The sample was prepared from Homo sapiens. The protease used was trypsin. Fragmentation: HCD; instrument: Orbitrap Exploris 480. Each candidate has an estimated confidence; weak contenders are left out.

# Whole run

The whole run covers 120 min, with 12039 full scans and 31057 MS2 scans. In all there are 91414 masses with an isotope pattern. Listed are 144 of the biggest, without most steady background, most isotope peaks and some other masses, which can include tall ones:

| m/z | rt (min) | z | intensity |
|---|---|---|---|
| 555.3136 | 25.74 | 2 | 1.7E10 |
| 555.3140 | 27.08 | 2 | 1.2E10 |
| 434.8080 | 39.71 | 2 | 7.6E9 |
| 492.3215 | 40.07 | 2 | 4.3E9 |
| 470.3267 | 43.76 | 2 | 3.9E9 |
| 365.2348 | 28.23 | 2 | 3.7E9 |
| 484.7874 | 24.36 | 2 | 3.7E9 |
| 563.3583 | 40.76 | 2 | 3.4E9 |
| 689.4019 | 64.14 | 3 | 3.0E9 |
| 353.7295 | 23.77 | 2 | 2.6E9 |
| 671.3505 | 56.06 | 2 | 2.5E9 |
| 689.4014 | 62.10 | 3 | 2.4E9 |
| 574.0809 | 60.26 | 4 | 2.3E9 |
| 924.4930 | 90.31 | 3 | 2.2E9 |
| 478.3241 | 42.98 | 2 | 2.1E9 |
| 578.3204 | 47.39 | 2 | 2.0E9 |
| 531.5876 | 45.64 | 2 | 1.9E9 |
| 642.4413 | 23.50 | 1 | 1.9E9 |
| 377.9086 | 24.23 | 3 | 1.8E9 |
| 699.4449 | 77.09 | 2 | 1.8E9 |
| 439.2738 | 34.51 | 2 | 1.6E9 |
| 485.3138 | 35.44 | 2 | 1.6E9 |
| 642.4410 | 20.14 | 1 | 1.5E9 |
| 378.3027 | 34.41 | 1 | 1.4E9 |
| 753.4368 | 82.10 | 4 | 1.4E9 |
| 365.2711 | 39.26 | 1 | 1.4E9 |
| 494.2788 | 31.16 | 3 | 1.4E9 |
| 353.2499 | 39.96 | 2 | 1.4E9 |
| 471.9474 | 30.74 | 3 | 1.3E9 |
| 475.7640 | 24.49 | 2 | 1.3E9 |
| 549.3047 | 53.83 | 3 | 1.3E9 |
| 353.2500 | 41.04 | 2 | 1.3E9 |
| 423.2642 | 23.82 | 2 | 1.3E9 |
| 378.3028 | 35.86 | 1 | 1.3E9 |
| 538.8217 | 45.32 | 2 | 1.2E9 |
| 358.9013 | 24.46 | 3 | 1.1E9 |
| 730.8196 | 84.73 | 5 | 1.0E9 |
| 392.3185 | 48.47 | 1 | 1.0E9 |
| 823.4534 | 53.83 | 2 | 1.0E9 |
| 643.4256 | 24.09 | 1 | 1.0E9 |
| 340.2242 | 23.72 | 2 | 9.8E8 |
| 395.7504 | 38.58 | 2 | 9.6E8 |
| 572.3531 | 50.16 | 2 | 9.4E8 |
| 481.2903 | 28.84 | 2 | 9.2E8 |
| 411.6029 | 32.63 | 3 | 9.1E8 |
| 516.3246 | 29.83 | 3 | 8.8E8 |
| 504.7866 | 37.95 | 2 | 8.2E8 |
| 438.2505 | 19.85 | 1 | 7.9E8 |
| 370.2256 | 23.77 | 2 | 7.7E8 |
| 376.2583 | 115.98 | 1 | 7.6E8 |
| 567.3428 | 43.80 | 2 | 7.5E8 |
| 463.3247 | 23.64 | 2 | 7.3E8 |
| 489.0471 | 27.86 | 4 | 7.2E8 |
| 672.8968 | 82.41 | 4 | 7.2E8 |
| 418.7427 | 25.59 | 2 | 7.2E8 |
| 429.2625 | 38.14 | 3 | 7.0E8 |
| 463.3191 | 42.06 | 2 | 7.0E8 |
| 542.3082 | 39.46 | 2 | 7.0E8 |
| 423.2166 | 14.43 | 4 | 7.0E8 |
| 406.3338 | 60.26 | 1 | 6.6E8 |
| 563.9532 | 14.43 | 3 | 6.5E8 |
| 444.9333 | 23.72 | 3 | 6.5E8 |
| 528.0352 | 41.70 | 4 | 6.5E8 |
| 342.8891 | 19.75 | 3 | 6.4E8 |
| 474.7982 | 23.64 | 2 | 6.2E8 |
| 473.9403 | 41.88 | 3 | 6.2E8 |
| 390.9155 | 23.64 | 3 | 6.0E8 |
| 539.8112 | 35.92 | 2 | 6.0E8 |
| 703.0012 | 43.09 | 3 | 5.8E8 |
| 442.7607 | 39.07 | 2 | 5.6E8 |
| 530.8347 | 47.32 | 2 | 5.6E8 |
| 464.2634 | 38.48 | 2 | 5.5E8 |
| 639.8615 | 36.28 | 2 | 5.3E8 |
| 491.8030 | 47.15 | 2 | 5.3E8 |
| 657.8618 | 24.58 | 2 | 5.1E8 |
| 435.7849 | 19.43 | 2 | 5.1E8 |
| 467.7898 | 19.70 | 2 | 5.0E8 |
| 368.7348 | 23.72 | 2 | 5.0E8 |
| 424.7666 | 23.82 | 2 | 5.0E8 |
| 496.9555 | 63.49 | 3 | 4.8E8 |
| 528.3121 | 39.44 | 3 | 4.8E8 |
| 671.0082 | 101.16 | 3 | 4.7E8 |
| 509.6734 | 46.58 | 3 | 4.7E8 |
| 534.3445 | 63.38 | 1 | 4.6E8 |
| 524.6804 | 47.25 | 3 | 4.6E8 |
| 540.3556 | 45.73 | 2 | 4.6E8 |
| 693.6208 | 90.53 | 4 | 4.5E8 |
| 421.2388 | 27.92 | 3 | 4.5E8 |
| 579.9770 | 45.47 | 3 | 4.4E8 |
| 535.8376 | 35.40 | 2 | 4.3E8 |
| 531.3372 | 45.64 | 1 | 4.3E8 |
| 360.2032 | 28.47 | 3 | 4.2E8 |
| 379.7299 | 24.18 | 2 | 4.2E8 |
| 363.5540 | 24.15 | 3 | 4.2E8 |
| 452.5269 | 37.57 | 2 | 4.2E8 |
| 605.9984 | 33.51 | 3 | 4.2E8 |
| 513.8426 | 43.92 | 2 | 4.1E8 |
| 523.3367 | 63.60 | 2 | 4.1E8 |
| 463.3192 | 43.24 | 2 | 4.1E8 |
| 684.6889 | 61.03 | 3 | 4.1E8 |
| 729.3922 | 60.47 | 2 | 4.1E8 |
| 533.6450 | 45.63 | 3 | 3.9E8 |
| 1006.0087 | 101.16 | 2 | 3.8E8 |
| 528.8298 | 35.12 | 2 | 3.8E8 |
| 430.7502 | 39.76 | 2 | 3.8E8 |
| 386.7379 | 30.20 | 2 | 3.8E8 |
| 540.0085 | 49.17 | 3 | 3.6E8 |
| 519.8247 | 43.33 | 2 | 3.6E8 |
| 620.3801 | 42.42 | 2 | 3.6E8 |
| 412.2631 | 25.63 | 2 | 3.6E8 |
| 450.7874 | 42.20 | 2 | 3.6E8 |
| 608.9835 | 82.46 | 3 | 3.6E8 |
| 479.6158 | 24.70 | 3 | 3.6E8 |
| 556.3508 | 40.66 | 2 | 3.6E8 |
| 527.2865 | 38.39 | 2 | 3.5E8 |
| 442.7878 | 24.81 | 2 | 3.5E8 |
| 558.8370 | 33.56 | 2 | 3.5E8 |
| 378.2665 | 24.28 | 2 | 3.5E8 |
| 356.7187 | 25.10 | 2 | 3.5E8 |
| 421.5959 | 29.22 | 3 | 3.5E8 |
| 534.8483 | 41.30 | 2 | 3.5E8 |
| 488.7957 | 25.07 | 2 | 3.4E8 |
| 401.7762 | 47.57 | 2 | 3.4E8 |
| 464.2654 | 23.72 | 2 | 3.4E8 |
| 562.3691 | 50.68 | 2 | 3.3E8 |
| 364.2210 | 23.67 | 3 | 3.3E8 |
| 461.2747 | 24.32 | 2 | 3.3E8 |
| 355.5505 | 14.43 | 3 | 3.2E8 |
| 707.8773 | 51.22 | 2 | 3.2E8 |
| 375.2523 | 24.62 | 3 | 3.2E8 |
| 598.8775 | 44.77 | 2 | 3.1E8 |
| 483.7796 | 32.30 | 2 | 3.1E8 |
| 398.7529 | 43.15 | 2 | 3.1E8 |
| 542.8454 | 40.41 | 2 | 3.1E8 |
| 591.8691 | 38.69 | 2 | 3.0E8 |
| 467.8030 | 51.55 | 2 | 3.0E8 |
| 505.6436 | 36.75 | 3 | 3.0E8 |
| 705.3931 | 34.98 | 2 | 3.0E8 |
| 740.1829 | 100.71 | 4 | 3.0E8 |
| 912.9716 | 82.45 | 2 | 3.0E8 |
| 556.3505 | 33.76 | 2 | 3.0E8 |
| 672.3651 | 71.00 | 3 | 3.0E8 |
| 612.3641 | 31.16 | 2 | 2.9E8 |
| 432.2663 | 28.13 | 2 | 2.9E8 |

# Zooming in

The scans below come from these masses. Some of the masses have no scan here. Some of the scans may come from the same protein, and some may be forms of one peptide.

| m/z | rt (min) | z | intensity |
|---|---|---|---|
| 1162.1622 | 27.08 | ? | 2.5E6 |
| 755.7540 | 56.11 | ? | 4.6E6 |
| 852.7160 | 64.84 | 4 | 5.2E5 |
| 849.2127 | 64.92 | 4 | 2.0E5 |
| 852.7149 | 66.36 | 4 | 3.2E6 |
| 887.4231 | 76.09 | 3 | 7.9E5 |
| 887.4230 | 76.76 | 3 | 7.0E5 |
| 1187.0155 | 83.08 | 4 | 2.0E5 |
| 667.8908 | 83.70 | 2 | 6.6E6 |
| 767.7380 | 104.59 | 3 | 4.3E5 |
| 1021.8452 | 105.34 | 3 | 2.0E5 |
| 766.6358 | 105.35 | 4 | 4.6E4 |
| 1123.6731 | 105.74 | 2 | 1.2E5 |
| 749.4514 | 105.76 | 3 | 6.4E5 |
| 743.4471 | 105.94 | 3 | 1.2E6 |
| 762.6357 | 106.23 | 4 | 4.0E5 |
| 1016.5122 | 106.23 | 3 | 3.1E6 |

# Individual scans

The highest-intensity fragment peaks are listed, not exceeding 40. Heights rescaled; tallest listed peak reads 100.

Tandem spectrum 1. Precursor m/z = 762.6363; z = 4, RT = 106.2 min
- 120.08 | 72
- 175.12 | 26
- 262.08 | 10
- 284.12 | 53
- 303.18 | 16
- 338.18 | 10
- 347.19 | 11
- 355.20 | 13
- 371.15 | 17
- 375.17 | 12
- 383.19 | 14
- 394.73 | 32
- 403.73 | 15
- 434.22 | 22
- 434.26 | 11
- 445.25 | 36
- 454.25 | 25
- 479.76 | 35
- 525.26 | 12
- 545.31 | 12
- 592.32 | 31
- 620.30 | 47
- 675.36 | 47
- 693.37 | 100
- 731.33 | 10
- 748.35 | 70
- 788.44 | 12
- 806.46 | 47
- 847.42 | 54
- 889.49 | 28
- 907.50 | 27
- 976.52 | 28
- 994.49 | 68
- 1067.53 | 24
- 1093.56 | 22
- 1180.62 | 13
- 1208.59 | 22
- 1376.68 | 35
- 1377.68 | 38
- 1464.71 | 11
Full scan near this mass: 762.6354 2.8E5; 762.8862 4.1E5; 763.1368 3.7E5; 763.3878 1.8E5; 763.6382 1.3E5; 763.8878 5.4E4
What it could be:
- [TMTpro]-ESATITC[Carbamidomethyl]LVTGFSPADVFVQWMQR - 0.99
Protein: Immunoglobulin heavy constant mu (IGHM, P01871) (or a close relative)
Interpreted peaks:
- 120.08 | 72 imm. F
- 175.12 | 26 y1
- 262.08 | 10 int TC[Carbamidomethyl]
- 284.12 | 53 int PAD
- 303.18 | 16 y2
- 338.18 | 10 ?
- 347.19 | 11 ?
- 355.20 | 13 ?
- 371.15 | 17 int SPAD
- 375.17 | 12 int ITC[Carbamidomethyl]
- 383.19 | 14 int PADV
- 394.73 | 32 ?
- 403.73 | 15 ?
- 434.22 | 22 y3
- 434.26 | 11 b1
- 445.25 | 36 ?
- 454.25 | 25 ?
- 479.76 | 35 ?
- 525.26 | 12 ?
- 545.31 | 12 ?
- 592.32 | 31 b3
- 620.30 | 47 y4
- 675.36 | 47 b4-H2O
- 693.37 | 100 b4
- 731.33 | 10 y5-NH3
- 748.35 | 70 y5
- 788.44 | 12 b5-H2O
- 806.46 | 47 b5
- 847.42 | 54 y6
- 889.49 | 28 b6-H2O
- 907.50 | 27 b6
- 976.52 | 28 ?
- 994.49 | 68 y7
- 1067.53 | 24 b7
- 1093.56 | 22 y8
- 1180.62 | 13 b8
- 1208.59 | 22 y9
- 1376.68 | 35 y11
- 1377.68 | 38 y11 isotope
- 1464.71 | 11 ?

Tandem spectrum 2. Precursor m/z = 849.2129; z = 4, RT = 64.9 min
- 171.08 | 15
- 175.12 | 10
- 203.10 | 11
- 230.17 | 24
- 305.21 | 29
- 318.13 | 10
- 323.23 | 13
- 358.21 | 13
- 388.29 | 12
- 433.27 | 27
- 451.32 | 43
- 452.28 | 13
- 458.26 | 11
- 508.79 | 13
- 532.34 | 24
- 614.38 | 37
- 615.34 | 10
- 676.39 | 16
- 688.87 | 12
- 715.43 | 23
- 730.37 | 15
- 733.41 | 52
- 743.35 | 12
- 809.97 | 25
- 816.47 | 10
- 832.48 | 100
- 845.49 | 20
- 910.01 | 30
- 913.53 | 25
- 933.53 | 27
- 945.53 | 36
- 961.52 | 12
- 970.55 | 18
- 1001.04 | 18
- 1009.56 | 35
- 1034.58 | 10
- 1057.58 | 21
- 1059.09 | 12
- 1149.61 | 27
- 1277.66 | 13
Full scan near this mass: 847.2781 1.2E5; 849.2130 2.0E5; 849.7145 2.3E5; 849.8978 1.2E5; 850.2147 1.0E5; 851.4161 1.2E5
What it could be:
- [TMTpro]-QVGSGVTTDQVQAEAK[TMTpro]ESGPTTYK[TMTpro] - 0.99
Protein: Immunoglobulin heavy constant mu (IGHM, P01871) (or a close relative)
Interpreted peaks:
- 171.08 | 15 ?
- 175.12 | 10 ?
- 203.10 | 11 int TT
- 230.17 | 24 ?
- 305.21 | 29 intact tag
- 318.13 | 10 int TTD
- 323.23 | 13 ?
- 358.21 | 13 ?
- 388.29 | 12 ?
- 433.27 | 27 b1
- 451.32 | 43 y1
- 452.28 | 13 ?
- 458.26 | 11 ?
- 508.79 | 13 ?
- 532.34 | 24 b2
- 614.38 | 37 y2
- 615.34 | 10 ?
- 676.39 | 16 b4
- 688.87 | 12 ?
- 715.43 | 23 y3
- 730.37 | 15 ?
- 733.41 | 52 b5
- 743.35 | 12 ?
- 809.97 | 25 y9 2+
- 816.47 | 10 y4
- 832.48 | 100 b6
- 845.49 | 20 y10 2+
- 910.01 | 30 y11 2+
- 913.53 | 25 y5
- 933.53 | 27 b7
- 945.53 | 36 y12 2+
- 961.52 | 12 ?
- 970.55 | 18 y6
- 1001.04 | 18 y13-NH3 2+
- 1009.56 | 35 y13 2+
- 1034.58 | 10 b8
- 1057.58 | 21 y7
- 1059.09 | 12 y14 2+
- 1149.61 | 27 b9
- 1277.66 | 13 b10

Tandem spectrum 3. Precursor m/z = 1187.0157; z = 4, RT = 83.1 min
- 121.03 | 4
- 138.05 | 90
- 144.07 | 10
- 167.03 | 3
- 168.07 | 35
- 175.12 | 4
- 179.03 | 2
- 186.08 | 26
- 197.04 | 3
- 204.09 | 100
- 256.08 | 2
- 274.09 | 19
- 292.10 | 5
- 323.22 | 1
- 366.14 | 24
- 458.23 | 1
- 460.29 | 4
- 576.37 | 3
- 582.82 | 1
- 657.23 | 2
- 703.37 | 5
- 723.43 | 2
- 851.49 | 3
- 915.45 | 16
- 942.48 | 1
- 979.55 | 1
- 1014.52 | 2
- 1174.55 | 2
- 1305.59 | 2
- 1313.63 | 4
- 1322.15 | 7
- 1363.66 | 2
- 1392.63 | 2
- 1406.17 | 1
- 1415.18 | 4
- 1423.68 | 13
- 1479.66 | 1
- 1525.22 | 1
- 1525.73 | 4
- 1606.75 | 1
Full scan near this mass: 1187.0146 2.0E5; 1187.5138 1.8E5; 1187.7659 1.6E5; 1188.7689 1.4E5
What it could be:
- [TMTpro]-GLTFQQNASSMC[Carbamidomethyl]VPDQDTAIR with an N-glycan of about 2102 Da, composition not settled - 0.90
Protein: Immunoglobulin heavy constant mu (IGHM, P01871) (or a close relative)
Interpreted peaks:
- 121.03 | 4 ?
- 138.05 | 90 ox HexNAc fragment
- 144.07 | 10 ox HexNAc fragment
- 167.03 | 3 ?
- 168.07 | 35 ox HexNAc-2H2O
- 175.12 | 4 y1
- 179.03 | 2 ?
- 186.08 | 26 ox HexNAc-H2O
- 197.04 | 3 ?
- 204.09 | 100 ox HexNAc
- 256.08 | 2 ?
- 274.09 | 19 ?
- 292.10 | 5 ?
- 323.22 | 1 ?
- 366.14 | 24 ox HexHexNAc
- 458.23 | 1 y8 2+
- 460.29 | 4 y4
- 576.37 | 3 b3
- 582.82 | 1 ?
- 657.23 | 2 ?
- 703.37 | 5 y6
- 723.43 | 2 b4
- 851.49 | 3 b5
- 915.45 | 16 y8
- 942.48 | 1 ?
- 979.55 | 1 b6
- 1014.52 | 2 y9
- 1174.55 | 2 y10
- 1305.59 | 2 y11
- 1313.63 | 4 ?
- 1322.15 | 7 Y0 2+
- 1363.66 | 2 ?
- 1392.63 | 2 y12
- 1406.17 | 1 ?
- 1415.18 | 4 ?
- 1423.68 | 13 Y1 2+
- 1479.66 | 1 y13
- 1525.22 | 1 Y2 2+
- 1525.73 | 4 Y2 2+ isotope
- 1606.75 | 1 ?

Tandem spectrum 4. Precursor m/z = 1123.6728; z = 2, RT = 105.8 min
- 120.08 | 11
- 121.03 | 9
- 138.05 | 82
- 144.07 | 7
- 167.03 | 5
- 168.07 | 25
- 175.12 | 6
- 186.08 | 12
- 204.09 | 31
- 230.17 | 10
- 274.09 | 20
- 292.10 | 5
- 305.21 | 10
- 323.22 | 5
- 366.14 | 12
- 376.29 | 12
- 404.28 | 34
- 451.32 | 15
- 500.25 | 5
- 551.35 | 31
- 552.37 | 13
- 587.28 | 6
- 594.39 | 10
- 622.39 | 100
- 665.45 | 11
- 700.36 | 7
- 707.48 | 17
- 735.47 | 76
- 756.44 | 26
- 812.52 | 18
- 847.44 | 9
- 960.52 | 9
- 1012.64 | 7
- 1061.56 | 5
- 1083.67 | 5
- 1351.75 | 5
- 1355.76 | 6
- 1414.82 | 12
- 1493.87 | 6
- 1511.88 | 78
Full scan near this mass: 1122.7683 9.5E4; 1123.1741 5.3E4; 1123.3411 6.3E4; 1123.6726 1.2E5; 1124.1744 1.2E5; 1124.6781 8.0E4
What it could be:
- [TMTpro]-VFAIPPSFASIFLTK[TMTpro] - 0.99
Protein: Immunoglobulin heavy constant mu (IGHM, P01871) (or a close relative)
Interpreted peaks:
- 120.08 | 11 imm. F
- 121.03 | 9 ?
- 138.05 | 82 ?
- 144.07 | 7 ?
- 167.03 | 5 ?
- 168.07 | 25 ?
- 175.12 | 6 ?
- 186.08 | 12 ?
- 204.09 | 31 ?
- 230.17 | 10 ?
- 274.09 | 20 ?
- 292.10 | 5 ?
- 305.21 | 10 intact tag
- 323.22 | 5 ?
- 366.14 | 12 ?
- 376.29 | 12 a1
- 404.28 | 34 b1
- 451.32 | 15 y1
- 500.25 | 5 int PPSFA
- 551.35 | 31 b2
- 552.37 | 13 y2
- 587.28 | 6 int PPSFAS
- 594.39 | 10 a3
- 622.39 | 100 b3
- 665.45 | 11 y3
- 700.36 | 7 ?
- 707.48 | 17 a4
- 735.47 | 76 b4
- 756.44 | 26 y11 2+
- 812.52 | 18 y4
- 847.44 | 9 ?
- 960.52 | 9 ?
- 1012.64 | 7 y6
- 1061.56 | 5 ?
- 1083.67 | 5 y7
- 1351.75 | 5 ?
- 1355.76 | 6 ?
- 1414.82 | 12 y10
- 1493.87 | 6 y11-H2O
- 1511.88 | 78 y11

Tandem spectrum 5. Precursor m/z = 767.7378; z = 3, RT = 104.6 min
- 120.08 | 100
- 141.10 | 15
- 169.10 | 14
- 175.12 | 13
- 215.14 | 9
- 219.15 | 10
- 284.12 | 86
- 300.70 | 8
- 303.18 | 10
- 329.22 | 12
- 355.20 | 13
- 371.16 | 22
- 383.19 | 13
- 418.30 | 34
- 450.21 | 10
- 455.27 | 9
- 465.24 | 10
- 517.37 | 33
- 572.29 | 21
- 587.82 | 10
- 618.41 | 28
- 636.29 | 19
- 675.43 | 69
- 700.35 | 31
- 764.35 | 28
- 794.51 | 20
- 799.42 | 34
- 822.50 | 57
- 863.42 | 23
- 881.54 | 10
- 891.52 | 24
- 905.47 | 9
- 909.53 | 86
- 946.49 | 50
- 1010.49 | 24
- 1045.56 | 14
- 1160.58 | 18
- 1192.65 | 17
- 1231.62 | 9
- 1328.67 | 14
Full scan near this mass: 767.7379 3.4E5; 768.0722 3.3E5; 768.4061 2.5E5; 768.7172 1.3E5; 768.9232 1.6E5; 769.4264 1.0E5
What it could be:
- [TMTpro]-LVTGFSPADVFVQWM[Oxidation]QR - 0.98
Protein: Immunoglobulin heavy constant mu (IGHM, P01871) (or a close relative)
Interpreted peaks:
- 120.08 | 100 imm. F
- 141.10 | 15 int PA-CO
- 169.10 | 14 int PA
- 175.12 | 13 y1
- 215.14 | 9 ?
- 219.15 | 10 ?
- 284.12 | 86 int PAD
- 300.70 | 8 ?
- 303.18 | 10 y2
- 329.22 | 12 ?
- 355.20 | 13 ?
- 371.16 | 22 int SPAD
- 383.19 | 13 int PADV
- 418.30 | 34 b1
- 450.21 | 10 y3
- 455.27 | 9 ?
- 465.24 | 10 ?
- 517.37 | 33 b2
- 572.29 | 21 y4-CH4SO
- 587.82 | 10 ?
- 618.41 | 28 b3
- 636.29 | 19 y4
- 675.43 | 69 b4
- 700.35 | 31 y5-CH4SO
- 764.35 | 28 y5
- 794.51 | 20 a5
- 799.42 | 34 y6-CH4SO
- 822.50 | 57 b5
- 863.42 | 23 y6
- 881.54 | 10 a6
- 891.52 | 24 b6-H2O
- 905.47 | 9 ?
- 909.53 | 86 b6
- 946.49 | 50 y7-CH4SO
- 1010.49 | 24 y7
- 1045.56 | 14 y8-CH4SO
- 1160.58 | 18 y9-CH4SO
- 1192.65 | 17 b9
- 1231.62 | 9 y10-CH4SO
- 1328.67 | 14 y11-CH4SO

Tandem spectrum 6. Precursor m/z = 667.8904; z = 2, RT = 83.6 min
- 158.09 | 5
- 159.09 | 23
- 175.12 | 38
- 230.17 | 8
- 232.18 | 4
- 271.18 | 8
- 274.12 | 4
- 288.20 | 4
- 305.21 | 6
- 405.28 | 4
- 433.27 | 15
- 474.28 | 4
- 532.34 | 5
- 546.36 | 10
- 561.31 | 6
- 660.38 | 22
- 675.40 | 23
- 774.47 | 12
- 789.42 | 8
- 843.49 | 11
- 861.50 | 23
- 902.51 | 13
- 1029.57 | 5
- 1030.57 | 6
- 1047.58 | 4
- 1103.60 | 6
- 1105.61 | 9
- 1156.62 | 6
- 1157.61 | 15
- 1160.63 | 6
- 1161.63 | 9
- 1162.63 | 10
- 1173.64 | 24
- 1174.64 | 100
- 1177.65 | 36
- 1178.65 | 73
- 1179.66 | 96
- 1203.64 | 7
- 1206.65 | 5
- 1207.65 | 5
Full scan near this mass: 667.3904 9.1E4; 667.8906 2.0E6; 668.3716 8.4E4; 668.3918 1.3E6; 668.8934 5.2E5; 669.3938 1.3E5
What it could be:
- [TMTpro]-QIQ[Deamidated]VSWLR - 0.99
Protein: Immunoglobulin heavy constant mu (IGHM, P01871)
Interpreted peaks:
- 158.09 | 5 y1-NH3
- 159.09 | 23 imm. W
- 175.12 | 38 y1
- 230.17 | 8 ?
- 232.18 | 4 ?
- 271.18 | 8 y2-NH3
- 274.12 | 4 ?
- 288.20 | 4 y2
- 305.21 | 6 intact tag
- 405.28 | 4 a1
- 433.27 | 15 b1
- 474.28 | 4 y3
- 532.34 | 5 ?
- 546.36 | 10 b2
- 561.31 | 6 y4
- 660.38 | 22 y5
- 675.40 | 23 b3
- 774.47 | 12 b4
- 789.42 | 8 y6
- 843.49 | 11 b5-H2O
- 861.50 | 23 b5
- 902.51 | 13 y7
- 1029.57 | 5 b6-H2O
- 1030.57 | 6 b6-H2O isotope
- 1047.58 | 4 b6
- 1103.60 | 6 ?
- 1105.61 | 9 ?
- 1156.62 | 6 ?
- 1157.61 | 15 ?
- 1160.63 | 6 ?
- 1161.63 | 9 ?
- 1162.63 | 10 ?
- 1173.64 | 24 ?
- 1174.64 | 100 ?
- 1177.65 | 36 ?
- 1178.65 | 73 ?
- 1179.66 | 96 ?
- 1203.64 | 7 ?
- 1206.65 | 5 ?
- 1207.65 | 5 ?

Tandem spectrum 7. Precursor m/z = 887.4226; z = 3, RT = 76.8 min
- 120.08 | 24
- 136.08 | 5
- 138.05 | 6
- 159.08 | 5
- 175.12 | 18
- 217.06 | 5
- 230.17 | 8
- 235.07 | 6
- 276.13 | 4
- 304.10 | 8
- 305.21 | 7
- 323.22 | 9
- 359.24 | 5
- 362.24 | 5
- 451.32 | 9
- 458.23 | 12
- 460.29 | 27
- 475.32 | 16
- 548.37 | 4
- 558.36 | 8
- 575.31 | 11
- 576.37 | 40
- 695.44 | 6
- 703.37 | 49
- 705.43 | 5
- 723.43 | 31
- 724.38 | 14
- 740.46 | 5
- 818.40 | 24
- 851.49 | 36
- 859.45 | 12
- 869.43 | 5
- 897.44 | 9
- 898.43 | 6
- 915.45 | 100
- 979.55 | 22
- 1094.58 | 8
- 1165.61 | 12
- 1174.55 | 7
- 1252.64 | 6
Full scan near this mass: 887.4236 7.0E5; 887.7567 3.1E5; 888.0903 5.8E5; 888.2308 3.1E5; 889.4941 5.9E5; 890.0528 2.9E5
What it could be:
- [TMTpro]-GLTFQQN[Deamidated]ASSM[Oxidation]C[Carbamidomethyl]VPDQDTAIR - 0.90
Protein: Immunoglobulin heavy constant mu (IGHM, P01871) (or a close relative)
Interpreted peaks:
- 120.08 | 24 imm. F
- 136.08 | 5 ?
- 138.05 | 6 ?
- 159.08 | 5 int AS
- 175.12 | 18 y1
- 217.06 | 5 int SM[Oxidation]-H2O
- 230.17 | 8 ?
- 235.07 | 6 int SM[Oxidation]
- 276.13 | 4 int FQ
- 304.10 | 8 ?
- 305.21 | 7 intact tag
- 323.22 | 9 ?
- 359.24 | 5 y3
- 362.24 | 5 b1
- 451.32 | 9 ?
- 458.23 | 12 y8 2+
- 460.29 | 27 y4
- 475.32 | 16 b2
- 548.37 | 4 a3
- 558.36 | 8 b3-H2O
- 575.31 | 11 y5
- 576.37 | 40 b3
- 695.44 | 6 a4
- 703.37 | 49 y6
- 705.43 | 5 b4-H2O
- 723.43 | 31 b4
- 724.38 | 14 ?
- 740.46 | 5 ?
- 818.40 | 24 y7
- 851.49 | 36 b5
- 859.45 | 12 ?
- 869.43 | 5 ?
- 897.44 | 9 y8-H2O
- 898.43 | 6 y8-NH3
- 915.45 | 100 y8
- 979.55 | 22 b6
- 1094.58 | 8 b7
- 1165.61 | 12 b8
- 1174.55 | 7 y10
- 1252.64 | 6 b9

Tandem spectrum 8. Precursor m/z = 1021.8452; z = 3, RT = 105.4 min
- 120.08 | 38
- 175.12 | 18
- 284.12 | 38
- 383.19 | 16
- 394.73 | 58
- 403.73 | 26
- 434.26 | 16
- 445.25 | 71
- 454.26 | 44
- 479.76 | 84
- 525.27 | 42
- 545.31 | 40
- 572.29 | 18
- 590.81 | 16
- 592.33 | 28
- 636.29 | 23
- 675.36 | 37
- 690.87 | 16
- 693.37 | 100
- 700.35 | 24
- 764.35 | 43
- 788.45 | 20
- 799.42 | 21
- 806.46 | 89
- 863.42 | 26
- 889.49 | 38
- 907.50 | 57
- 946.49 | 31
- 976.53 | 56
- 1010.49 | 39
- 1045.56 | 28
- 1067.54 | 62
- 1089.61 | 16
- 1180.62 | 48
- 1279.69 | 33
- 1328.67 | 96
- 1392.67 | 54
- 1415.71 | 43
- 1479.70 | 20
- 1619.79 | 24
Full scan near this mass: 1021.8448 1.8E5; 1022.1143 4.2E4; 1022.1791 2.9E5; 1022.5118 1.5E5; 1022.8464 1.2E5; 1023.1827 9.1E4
Relative to scan 1, the neutral mass is about 16.00 Da heavier. Shared peaks include that scan's b1, b3, b4, b5, b6, b7, b8 and y1. Moved by the same mass: scan 1's y4 to 636.29, y5 to 764.35, y6 to 863.42, y7 to 1010.49, y11 to 1392.67.
What it could be:
- [TMTpro]-ESATITC[Carbamidomethyl]LVTGFSPADVFVQWM[Oxidation]QR - 0.99
Protein: Immunoglobulin heavy constant mu (IGHM, P01871) (or a close relative)
Interpreted peaks:
- 120.08 | 38 imm. F
- 175.12 | 18 y1
- 284.12 | 38 int PAD
- 383.19 | 16 int PADV
- 394.73 | 58 ?
- 403.73 | 26 ?
- 434.26 | 16 b1
- 445.25 | 71 ?
- 454.26 | 44 ?
- 479.76 | 84 ?
- 525.27 | 42 ?
- 545.31 | 40 ?
- 572.29 | 18 y4-CH4SO
- 590.81 | 16 ?
- 592.33 | 28 b3
- 636.29 | 23 y4
- 675.36 | 37 b4-H2O
- 690.87 | 16 ?
- 693.37 | 100 b4
- 700.35 | 24 y5-CH4SO
- 764.35 | 43 y5
- 788.45 | 20 b5-H2O
- 799.42 | 21 y6-CH4SO
- 806.46 | 89 b5
- 863.42 | 26 y6
- 889.49 | 38 b6-H2O
- 907.50 | 57 b6
- 946.49 | 31 y7-CH4SO
- 976.53 | 56 ?
- 1010.49 | 39 y7
- 1045.56 | 28 y8-CH4SO
- 1067.54 | 62 b7
- 1089.61 | 16 ?
- 1180.62 | 48 b8
- 1279.69 | 33 b9
- 1328.67 | 96 y11-CH4SO
- 1392.67 | 54 y11
- 1415.71 | 43 y12-CH4SO
- 1479.70 | 20 y12
- 1619.79 | 24 y14-CH4SO

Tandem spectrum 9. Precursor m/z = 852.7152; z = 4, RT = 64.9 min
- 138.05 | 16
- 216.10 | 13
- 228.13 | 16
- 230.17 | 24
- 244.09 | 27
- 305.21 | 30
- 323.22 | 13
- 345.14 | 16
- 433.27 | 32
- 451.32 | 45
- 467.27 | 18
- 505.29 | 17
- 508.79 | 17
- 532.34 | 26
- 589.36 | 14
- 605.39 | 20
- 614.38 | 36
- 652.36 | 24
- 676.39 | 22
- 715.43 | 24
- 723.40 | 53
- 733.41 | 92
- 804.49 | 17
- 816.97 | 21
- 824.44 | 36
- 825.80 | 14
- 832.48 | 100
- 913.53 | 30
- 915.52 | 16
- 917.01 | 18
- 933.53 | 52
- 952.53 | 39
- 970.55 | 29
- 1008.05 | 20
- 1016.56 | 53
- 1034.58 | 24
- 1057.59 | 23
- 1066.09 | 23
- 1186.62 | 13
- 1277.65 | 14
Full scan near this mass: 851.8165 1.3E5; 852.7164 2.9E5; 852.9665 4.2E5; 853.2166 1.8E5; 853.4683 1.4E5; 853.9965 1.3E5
Relative to scan 2, the neutral mass is about 14.01 Da heavier. Recurring here: that scan's b8, b10, y1, y2, y3, y5, y6 and y7. Moved by the same mass, divided by the ion's charge: scan 2's y11 2+ to 917.01, y12 2+ to 952.53, y13 2+ to 1016.56, y14 2+ to 1066.09.
What it could be:
- [TMTpro]-QVGSGVTTDQVQAE[Methyl]AK[TMTpro]ESGPTTYK[TMTpro] - 0.55
- [TMTpro]-QVGSGVTTDQVQAEAK[TMTpro]E[Methyl]SGPTTYK[TMTpro] - 0.35
The site of the modification is ambiguous.
Protein: Immunoglobulin heavy constant mu (IGHM, P01871) (or a close relative)
Interpreted peaks under the best match:
- 138.05 | 16 ?
- 216.10 | 13 int DQ-CO
- 228.13 | 16 int QV
- 230.17 | 24 ?
- 244.09 | 27 int DQ
- 305.21 | 30 intact tag
- 323.22 | 13 ?
- 345.14 | 16 int TDQ
- 433.27 | 32 b1
- 451.32 | 45 y1
- 467.27 | 18 ?
- 505.29 | 17 ?
- 508.79 | 17 ?
- 532.34 | 26 b2
- 589.36 | 14 b3
- 605.39 | 20 ?
- 614.38 | 36 y2
- 652.36 | 24 ?
- 676.39 | 22 b4
- 715.43 | 24 y3
- 723.40 | 53 ?
- 733.41 | 92 b5
- 804.49 | 17 a6
- 816.97 | 21 ?
- 824.44 | 36 ?
- 825.80 | 14 ?
- 832.48 | 100 b6
- 913.53 | 30 y5
- 915.52 | 16 b7-H2O
- 917.01 | 18 y11 2+
- 933.53 | 52 b7
- 952.53 | 39 y12 2+
- 970.55 | 29 y6
- 1008.05 | 20 y13-NH3 2+
- 1016.56 | 53 y13 2+
- 1034.58 | 24 b8
- 1057.59 | 23 y7
- 1066.09 | 23 y14 2+
- 1186.62 | 13 y8
- 1277.65 | 14 b10

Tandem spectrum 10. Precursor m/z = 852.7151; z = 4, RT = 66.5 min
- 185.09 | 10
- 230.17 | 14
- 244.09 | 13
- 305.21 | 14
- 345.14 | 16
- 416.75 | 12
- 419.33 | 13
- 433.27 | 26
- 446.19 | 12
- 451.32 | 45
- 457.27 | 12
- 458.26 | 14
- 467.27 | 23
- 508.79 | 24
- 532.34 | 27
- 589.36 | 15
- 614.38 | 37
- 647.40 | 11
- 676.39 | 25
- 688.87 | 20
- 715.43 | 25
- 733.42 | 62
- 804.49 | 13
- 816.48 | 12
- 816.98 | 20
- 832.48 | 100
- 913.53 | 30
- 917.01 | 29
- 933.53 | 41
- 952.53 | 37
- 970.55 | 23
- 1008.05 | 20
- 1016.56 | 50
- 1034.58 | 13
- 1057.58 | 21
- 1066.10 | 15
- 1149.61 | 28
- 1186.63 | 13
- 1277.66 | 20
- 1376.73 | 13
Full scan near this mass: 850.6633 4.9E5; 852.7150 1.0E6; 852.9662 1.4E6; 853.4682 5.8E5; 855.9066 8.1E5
Compared with scan 2, this peptide measures about 14.01 Da heavier. Shared peaks include that scan's b10, y1, y2, y3, y4, y5, y6 and y7. Shifted by that mass, divided by the ion's charge: that scan's y11 2+ to 917.01, y12 2+ to 952.53, y13 2+ to 1016.56, y14 2+ to 1066.10.
What it could be:
- [TMTpro]-QVGSGVTTDQVQAE[Methyl]AK[TMTpro]ESGPTTYK[TMTpro] - 0.60
- [TMTpro]-QVGSGVTTDQVQAEAK[TMTpro]E[Methyl]SGPTTYK[TMTpro] - 0.25
The site of the modification is ambiguous.
Protein: Immunoglobulin heavy constant mu (IGHM, P01871) (or a close relative)
Interpreted peaks under the best match:
- 185.09 | 10 ?
- 230.17 | 14 ?
- 244.09 | 13 int DQ
- 305.21 | 14 intact tag
- 345.14 | 16 int TDQ
- 416.75 | 12 ?
- 419.33 | 13 ?
- 433.27 | 26 b1
- 446.19 | 12 int TTDQ
- 451.32 | 45 y1
- 457.27 | 12 y5 2+
- 458.26 | 14 ?
- 467.27 | 23 ?
- 508.79 | 24 ?
- 532.34 | 27 b2
- 589.36 | 15 b3
- 614.38 | 37 y2
- 647.40 | 11 int E[Methyl]AK[TMTpro]
- 676.39 | 25 b4
- 688.87 | 20 ?
- 715.43 | 25 y3
- 733.42 | 62 b5
- 804.49 | 13 a6
- 816.48 | 12 y4
- 816.98 | 20 ?
- 832.48 | 100 b6
- 913.53 | 30 y5
- 917.01 | 29 y11 2+
- 933.53 | 41 b7
- 952.53 | 37 y12 2+
- 970.55 | 23 y6
- 1008.05 | 20 y13-NH3 2+
- 1016.56 | 50 y13 2+
- 1034.58 | 13 b8
- 1057.58 | 21 y7
- 1066.10 | 15 y14 2+
- 1149.61 | 28 b9
- 1186.63 | 13 y8
- 1277.66 | 20 b10
- 1376.73 | 13 b11

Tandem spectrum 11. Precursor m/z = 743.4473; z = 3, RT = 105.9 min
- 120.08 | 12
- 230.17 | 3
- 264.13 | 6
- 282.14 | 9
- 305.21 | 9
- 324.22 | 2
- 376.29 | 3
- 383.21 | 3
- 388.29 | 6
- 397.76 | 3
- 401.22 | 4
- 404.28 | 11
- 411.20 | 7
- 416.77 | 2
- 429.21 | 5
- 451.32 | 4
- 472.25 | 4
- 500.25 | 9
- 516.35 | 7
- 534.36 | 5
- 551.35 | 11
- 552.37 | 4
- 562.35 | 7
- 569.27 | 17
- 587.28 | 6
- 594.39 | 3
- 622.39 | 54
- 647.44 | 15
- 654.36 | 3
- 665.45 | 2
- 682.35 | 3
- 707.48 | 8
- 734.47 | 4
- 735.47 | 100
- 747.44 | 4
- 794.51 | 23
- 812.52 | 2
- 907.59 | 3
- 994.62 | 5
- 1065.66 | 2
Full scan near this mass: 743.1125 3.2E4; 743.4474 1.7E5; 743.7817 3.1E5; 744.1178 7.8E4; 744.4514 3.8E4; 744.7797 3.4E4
What it could be: no confident match

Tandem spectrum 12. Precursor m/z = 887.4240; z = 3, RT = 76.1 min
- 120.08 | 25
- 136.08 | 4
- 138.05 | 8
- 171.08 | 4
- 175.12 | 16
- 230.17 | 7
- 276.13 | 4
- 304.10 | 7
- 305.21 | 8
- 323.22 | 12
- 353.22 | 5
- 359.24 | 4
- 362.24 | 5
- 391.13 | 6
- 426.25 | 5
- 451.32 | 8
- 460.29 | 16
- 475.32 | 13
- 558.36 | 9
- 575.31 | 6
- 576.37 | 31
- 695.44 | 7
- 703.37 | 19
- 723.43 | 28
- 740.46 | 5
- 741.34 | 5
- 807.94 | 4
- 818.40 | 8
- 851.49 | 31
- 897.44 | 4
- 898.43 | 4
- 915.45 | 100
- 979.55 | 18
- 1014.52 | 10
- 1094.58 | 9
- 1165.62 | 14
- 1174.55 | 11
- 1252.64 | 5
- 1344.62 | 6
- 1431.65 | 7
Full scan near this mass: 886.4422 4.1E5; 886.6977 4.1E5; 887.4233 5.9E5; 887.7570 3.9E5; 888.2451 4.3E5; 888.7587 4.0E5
The same precursor as scan 7. The peaks in common include scan 7's y1, y3, y4, y5, y6, y7, y8 and y10.
What it could be:
- [TMTpro]-GLTFQQN[Deamidated]ASSM[Oxidation]C[Carbamidomethyl]VPDQDTAIR - 0.98
Protein: Immunoglobulin heavy constant mu (IGHM, P01871) (or a close relative)
Interpreted peaks:
- 120.08 | 25 imm. F
- 136.08 | 4 ?
- 138.05 | 8 ?
- 171.08 | 4 ?
- 175.12 | 16 y1
- 230.17 | 7 ?
- 276.13 | 4 int FQ
- 304.10 | 7 ?
- 305.21 | 8 intact tag
- 323.22 | 12 ?
- 353.22 | 5 ?
- 359.24 | 4 y3
- 362.24 | 5 b1
- 391.13 | 6 ?
- 426.25 | 5 ?
- 451.32 | 8 ?
- 460.29 | 16 y4
- 475.32 | 13 b2
- 558.36 | 9 b3-H2O
- 575.31 | 6 y5
- 576.37 | 31 b3
- 695.44 | 7 a4
- 703.37 | 19 y6
- 723.43 | 28 b4
- 740.46 | 5 ?
- 741.34 | 5 ?
- 807.94 | 4 ?
- 818.40 | 8 y7
- 851.49 | 31 b5
- 897.44 | 4 y8-H2O
- 898.43 | 4 y8-NH3
- 915.45 | 100 y8
- 979.55 | 18 b6
- 1014.52 | 10 y9
- 1094.58 | 9 b7
- 1165.62 | 14 b8
- 1174.55 | 11 y10
- 1252.64 | 5 b9
- 1344.62 | 6 y12-CH4SO
- 1431.65 | 7 y13-CH4SO

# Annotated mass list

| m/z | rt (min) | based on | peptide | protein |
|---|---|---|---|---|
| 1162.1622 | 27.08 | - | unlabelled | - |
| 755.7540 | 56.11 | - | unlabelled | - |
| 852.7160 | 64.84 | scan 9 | [TMTpro]-QVGSGVTTDQVQAE[Methyl]AK[TMTpro]ESGPTTYK[TMTpro] (site uncertain) | IGHM (or a close relative) |
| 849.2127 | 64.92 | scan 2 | [TMTpro]-QVGSGVTTDQVQAEAK[TMTpro]ESGPTTYK[TMTpro] | IGHM (or a close relative) |
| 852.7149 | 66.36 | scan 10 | [TMTpro]-QVGSGVTTDQVQAE[Methyl]AK[TMTpro]ESGPTTYK[TMTpro] (site uncertain) | IGHM (or a close relative) |
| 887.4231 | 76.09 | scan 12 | [TMTpro]-GLTFQQN[Deamidated]ASSM[Oxidation]C[Carbamidomethyl]VPDQDTAIR | IGHM (or a close relative) |
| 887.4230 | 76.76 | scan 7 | [TMTpro]-GLTFQQN[Deamidated]ASSM[Oxidation]C[Carbamidomethyl]VPDQDTAIR | IGHM (or a close relative) |
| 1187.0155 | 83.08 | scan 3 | [TMTpro]-GLTFQQNASSMC[Carbamidomethyl]VPDQDTAIR plus an N-glycan near 2102 Da; its composition is open | IGHM (or a close relative) |
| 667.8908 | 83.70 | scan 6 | [TMTpro]-QIQ[Deamidated]VSWLR | IGHM |
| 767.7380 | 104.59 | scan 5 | [TMTpro]-LVTGFSPADVFVQWM[Oxidation]QR | IGHM (or a close relative) |
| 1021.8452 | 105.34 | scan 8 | [TMTpro]-ESATITC[Carbamidomethyl]LVTGFSPADVFVQWM[Oxidation]QR | IGHM (or a close relative) |
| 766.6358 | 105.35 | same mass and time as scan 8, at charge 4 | [TMTpro]-ESATITC[Carbamidomethyl]LVTGFSPADVFVQWM[Oxidation]QR | IGHM (or a close relative) |
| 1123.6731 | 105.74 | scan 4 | [TMTpro]-VFAIPPSFASIFLTK[TMTpro] | IGHM (or a close relative) |
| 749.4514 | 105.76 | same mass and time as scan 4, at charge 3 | [TMTpro]-VFAIPPSFASIFLTK[TMTpro] | IGHM (or a close relative) |
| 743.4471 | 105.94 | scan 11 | unlabelled | - |
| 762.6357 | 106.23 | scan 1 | [TMTpro]-ESATITC[Carbamidomethyl]LVTGFSPADVFVQWMQR | IGHM (or a close relative) |
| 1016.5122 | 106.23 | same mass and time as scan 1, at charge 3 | [TMTpro]-ESATITC[Carbamidomethyl]LVTGFSPADVFVQWMQR | IGHM (or a close relative) |

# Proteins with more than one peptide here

- Scans 1, 2, 3, 4, 5, 6, 7, 8, 9, 10 and 12: 6 peptides of Immunoglobulin heavy constant mu (IGHM, P01871). These scans cover residues 143-150, 154-177, 203-238 and 345-368 of its 474 residues. 5 of the peptides could also come from a close relative.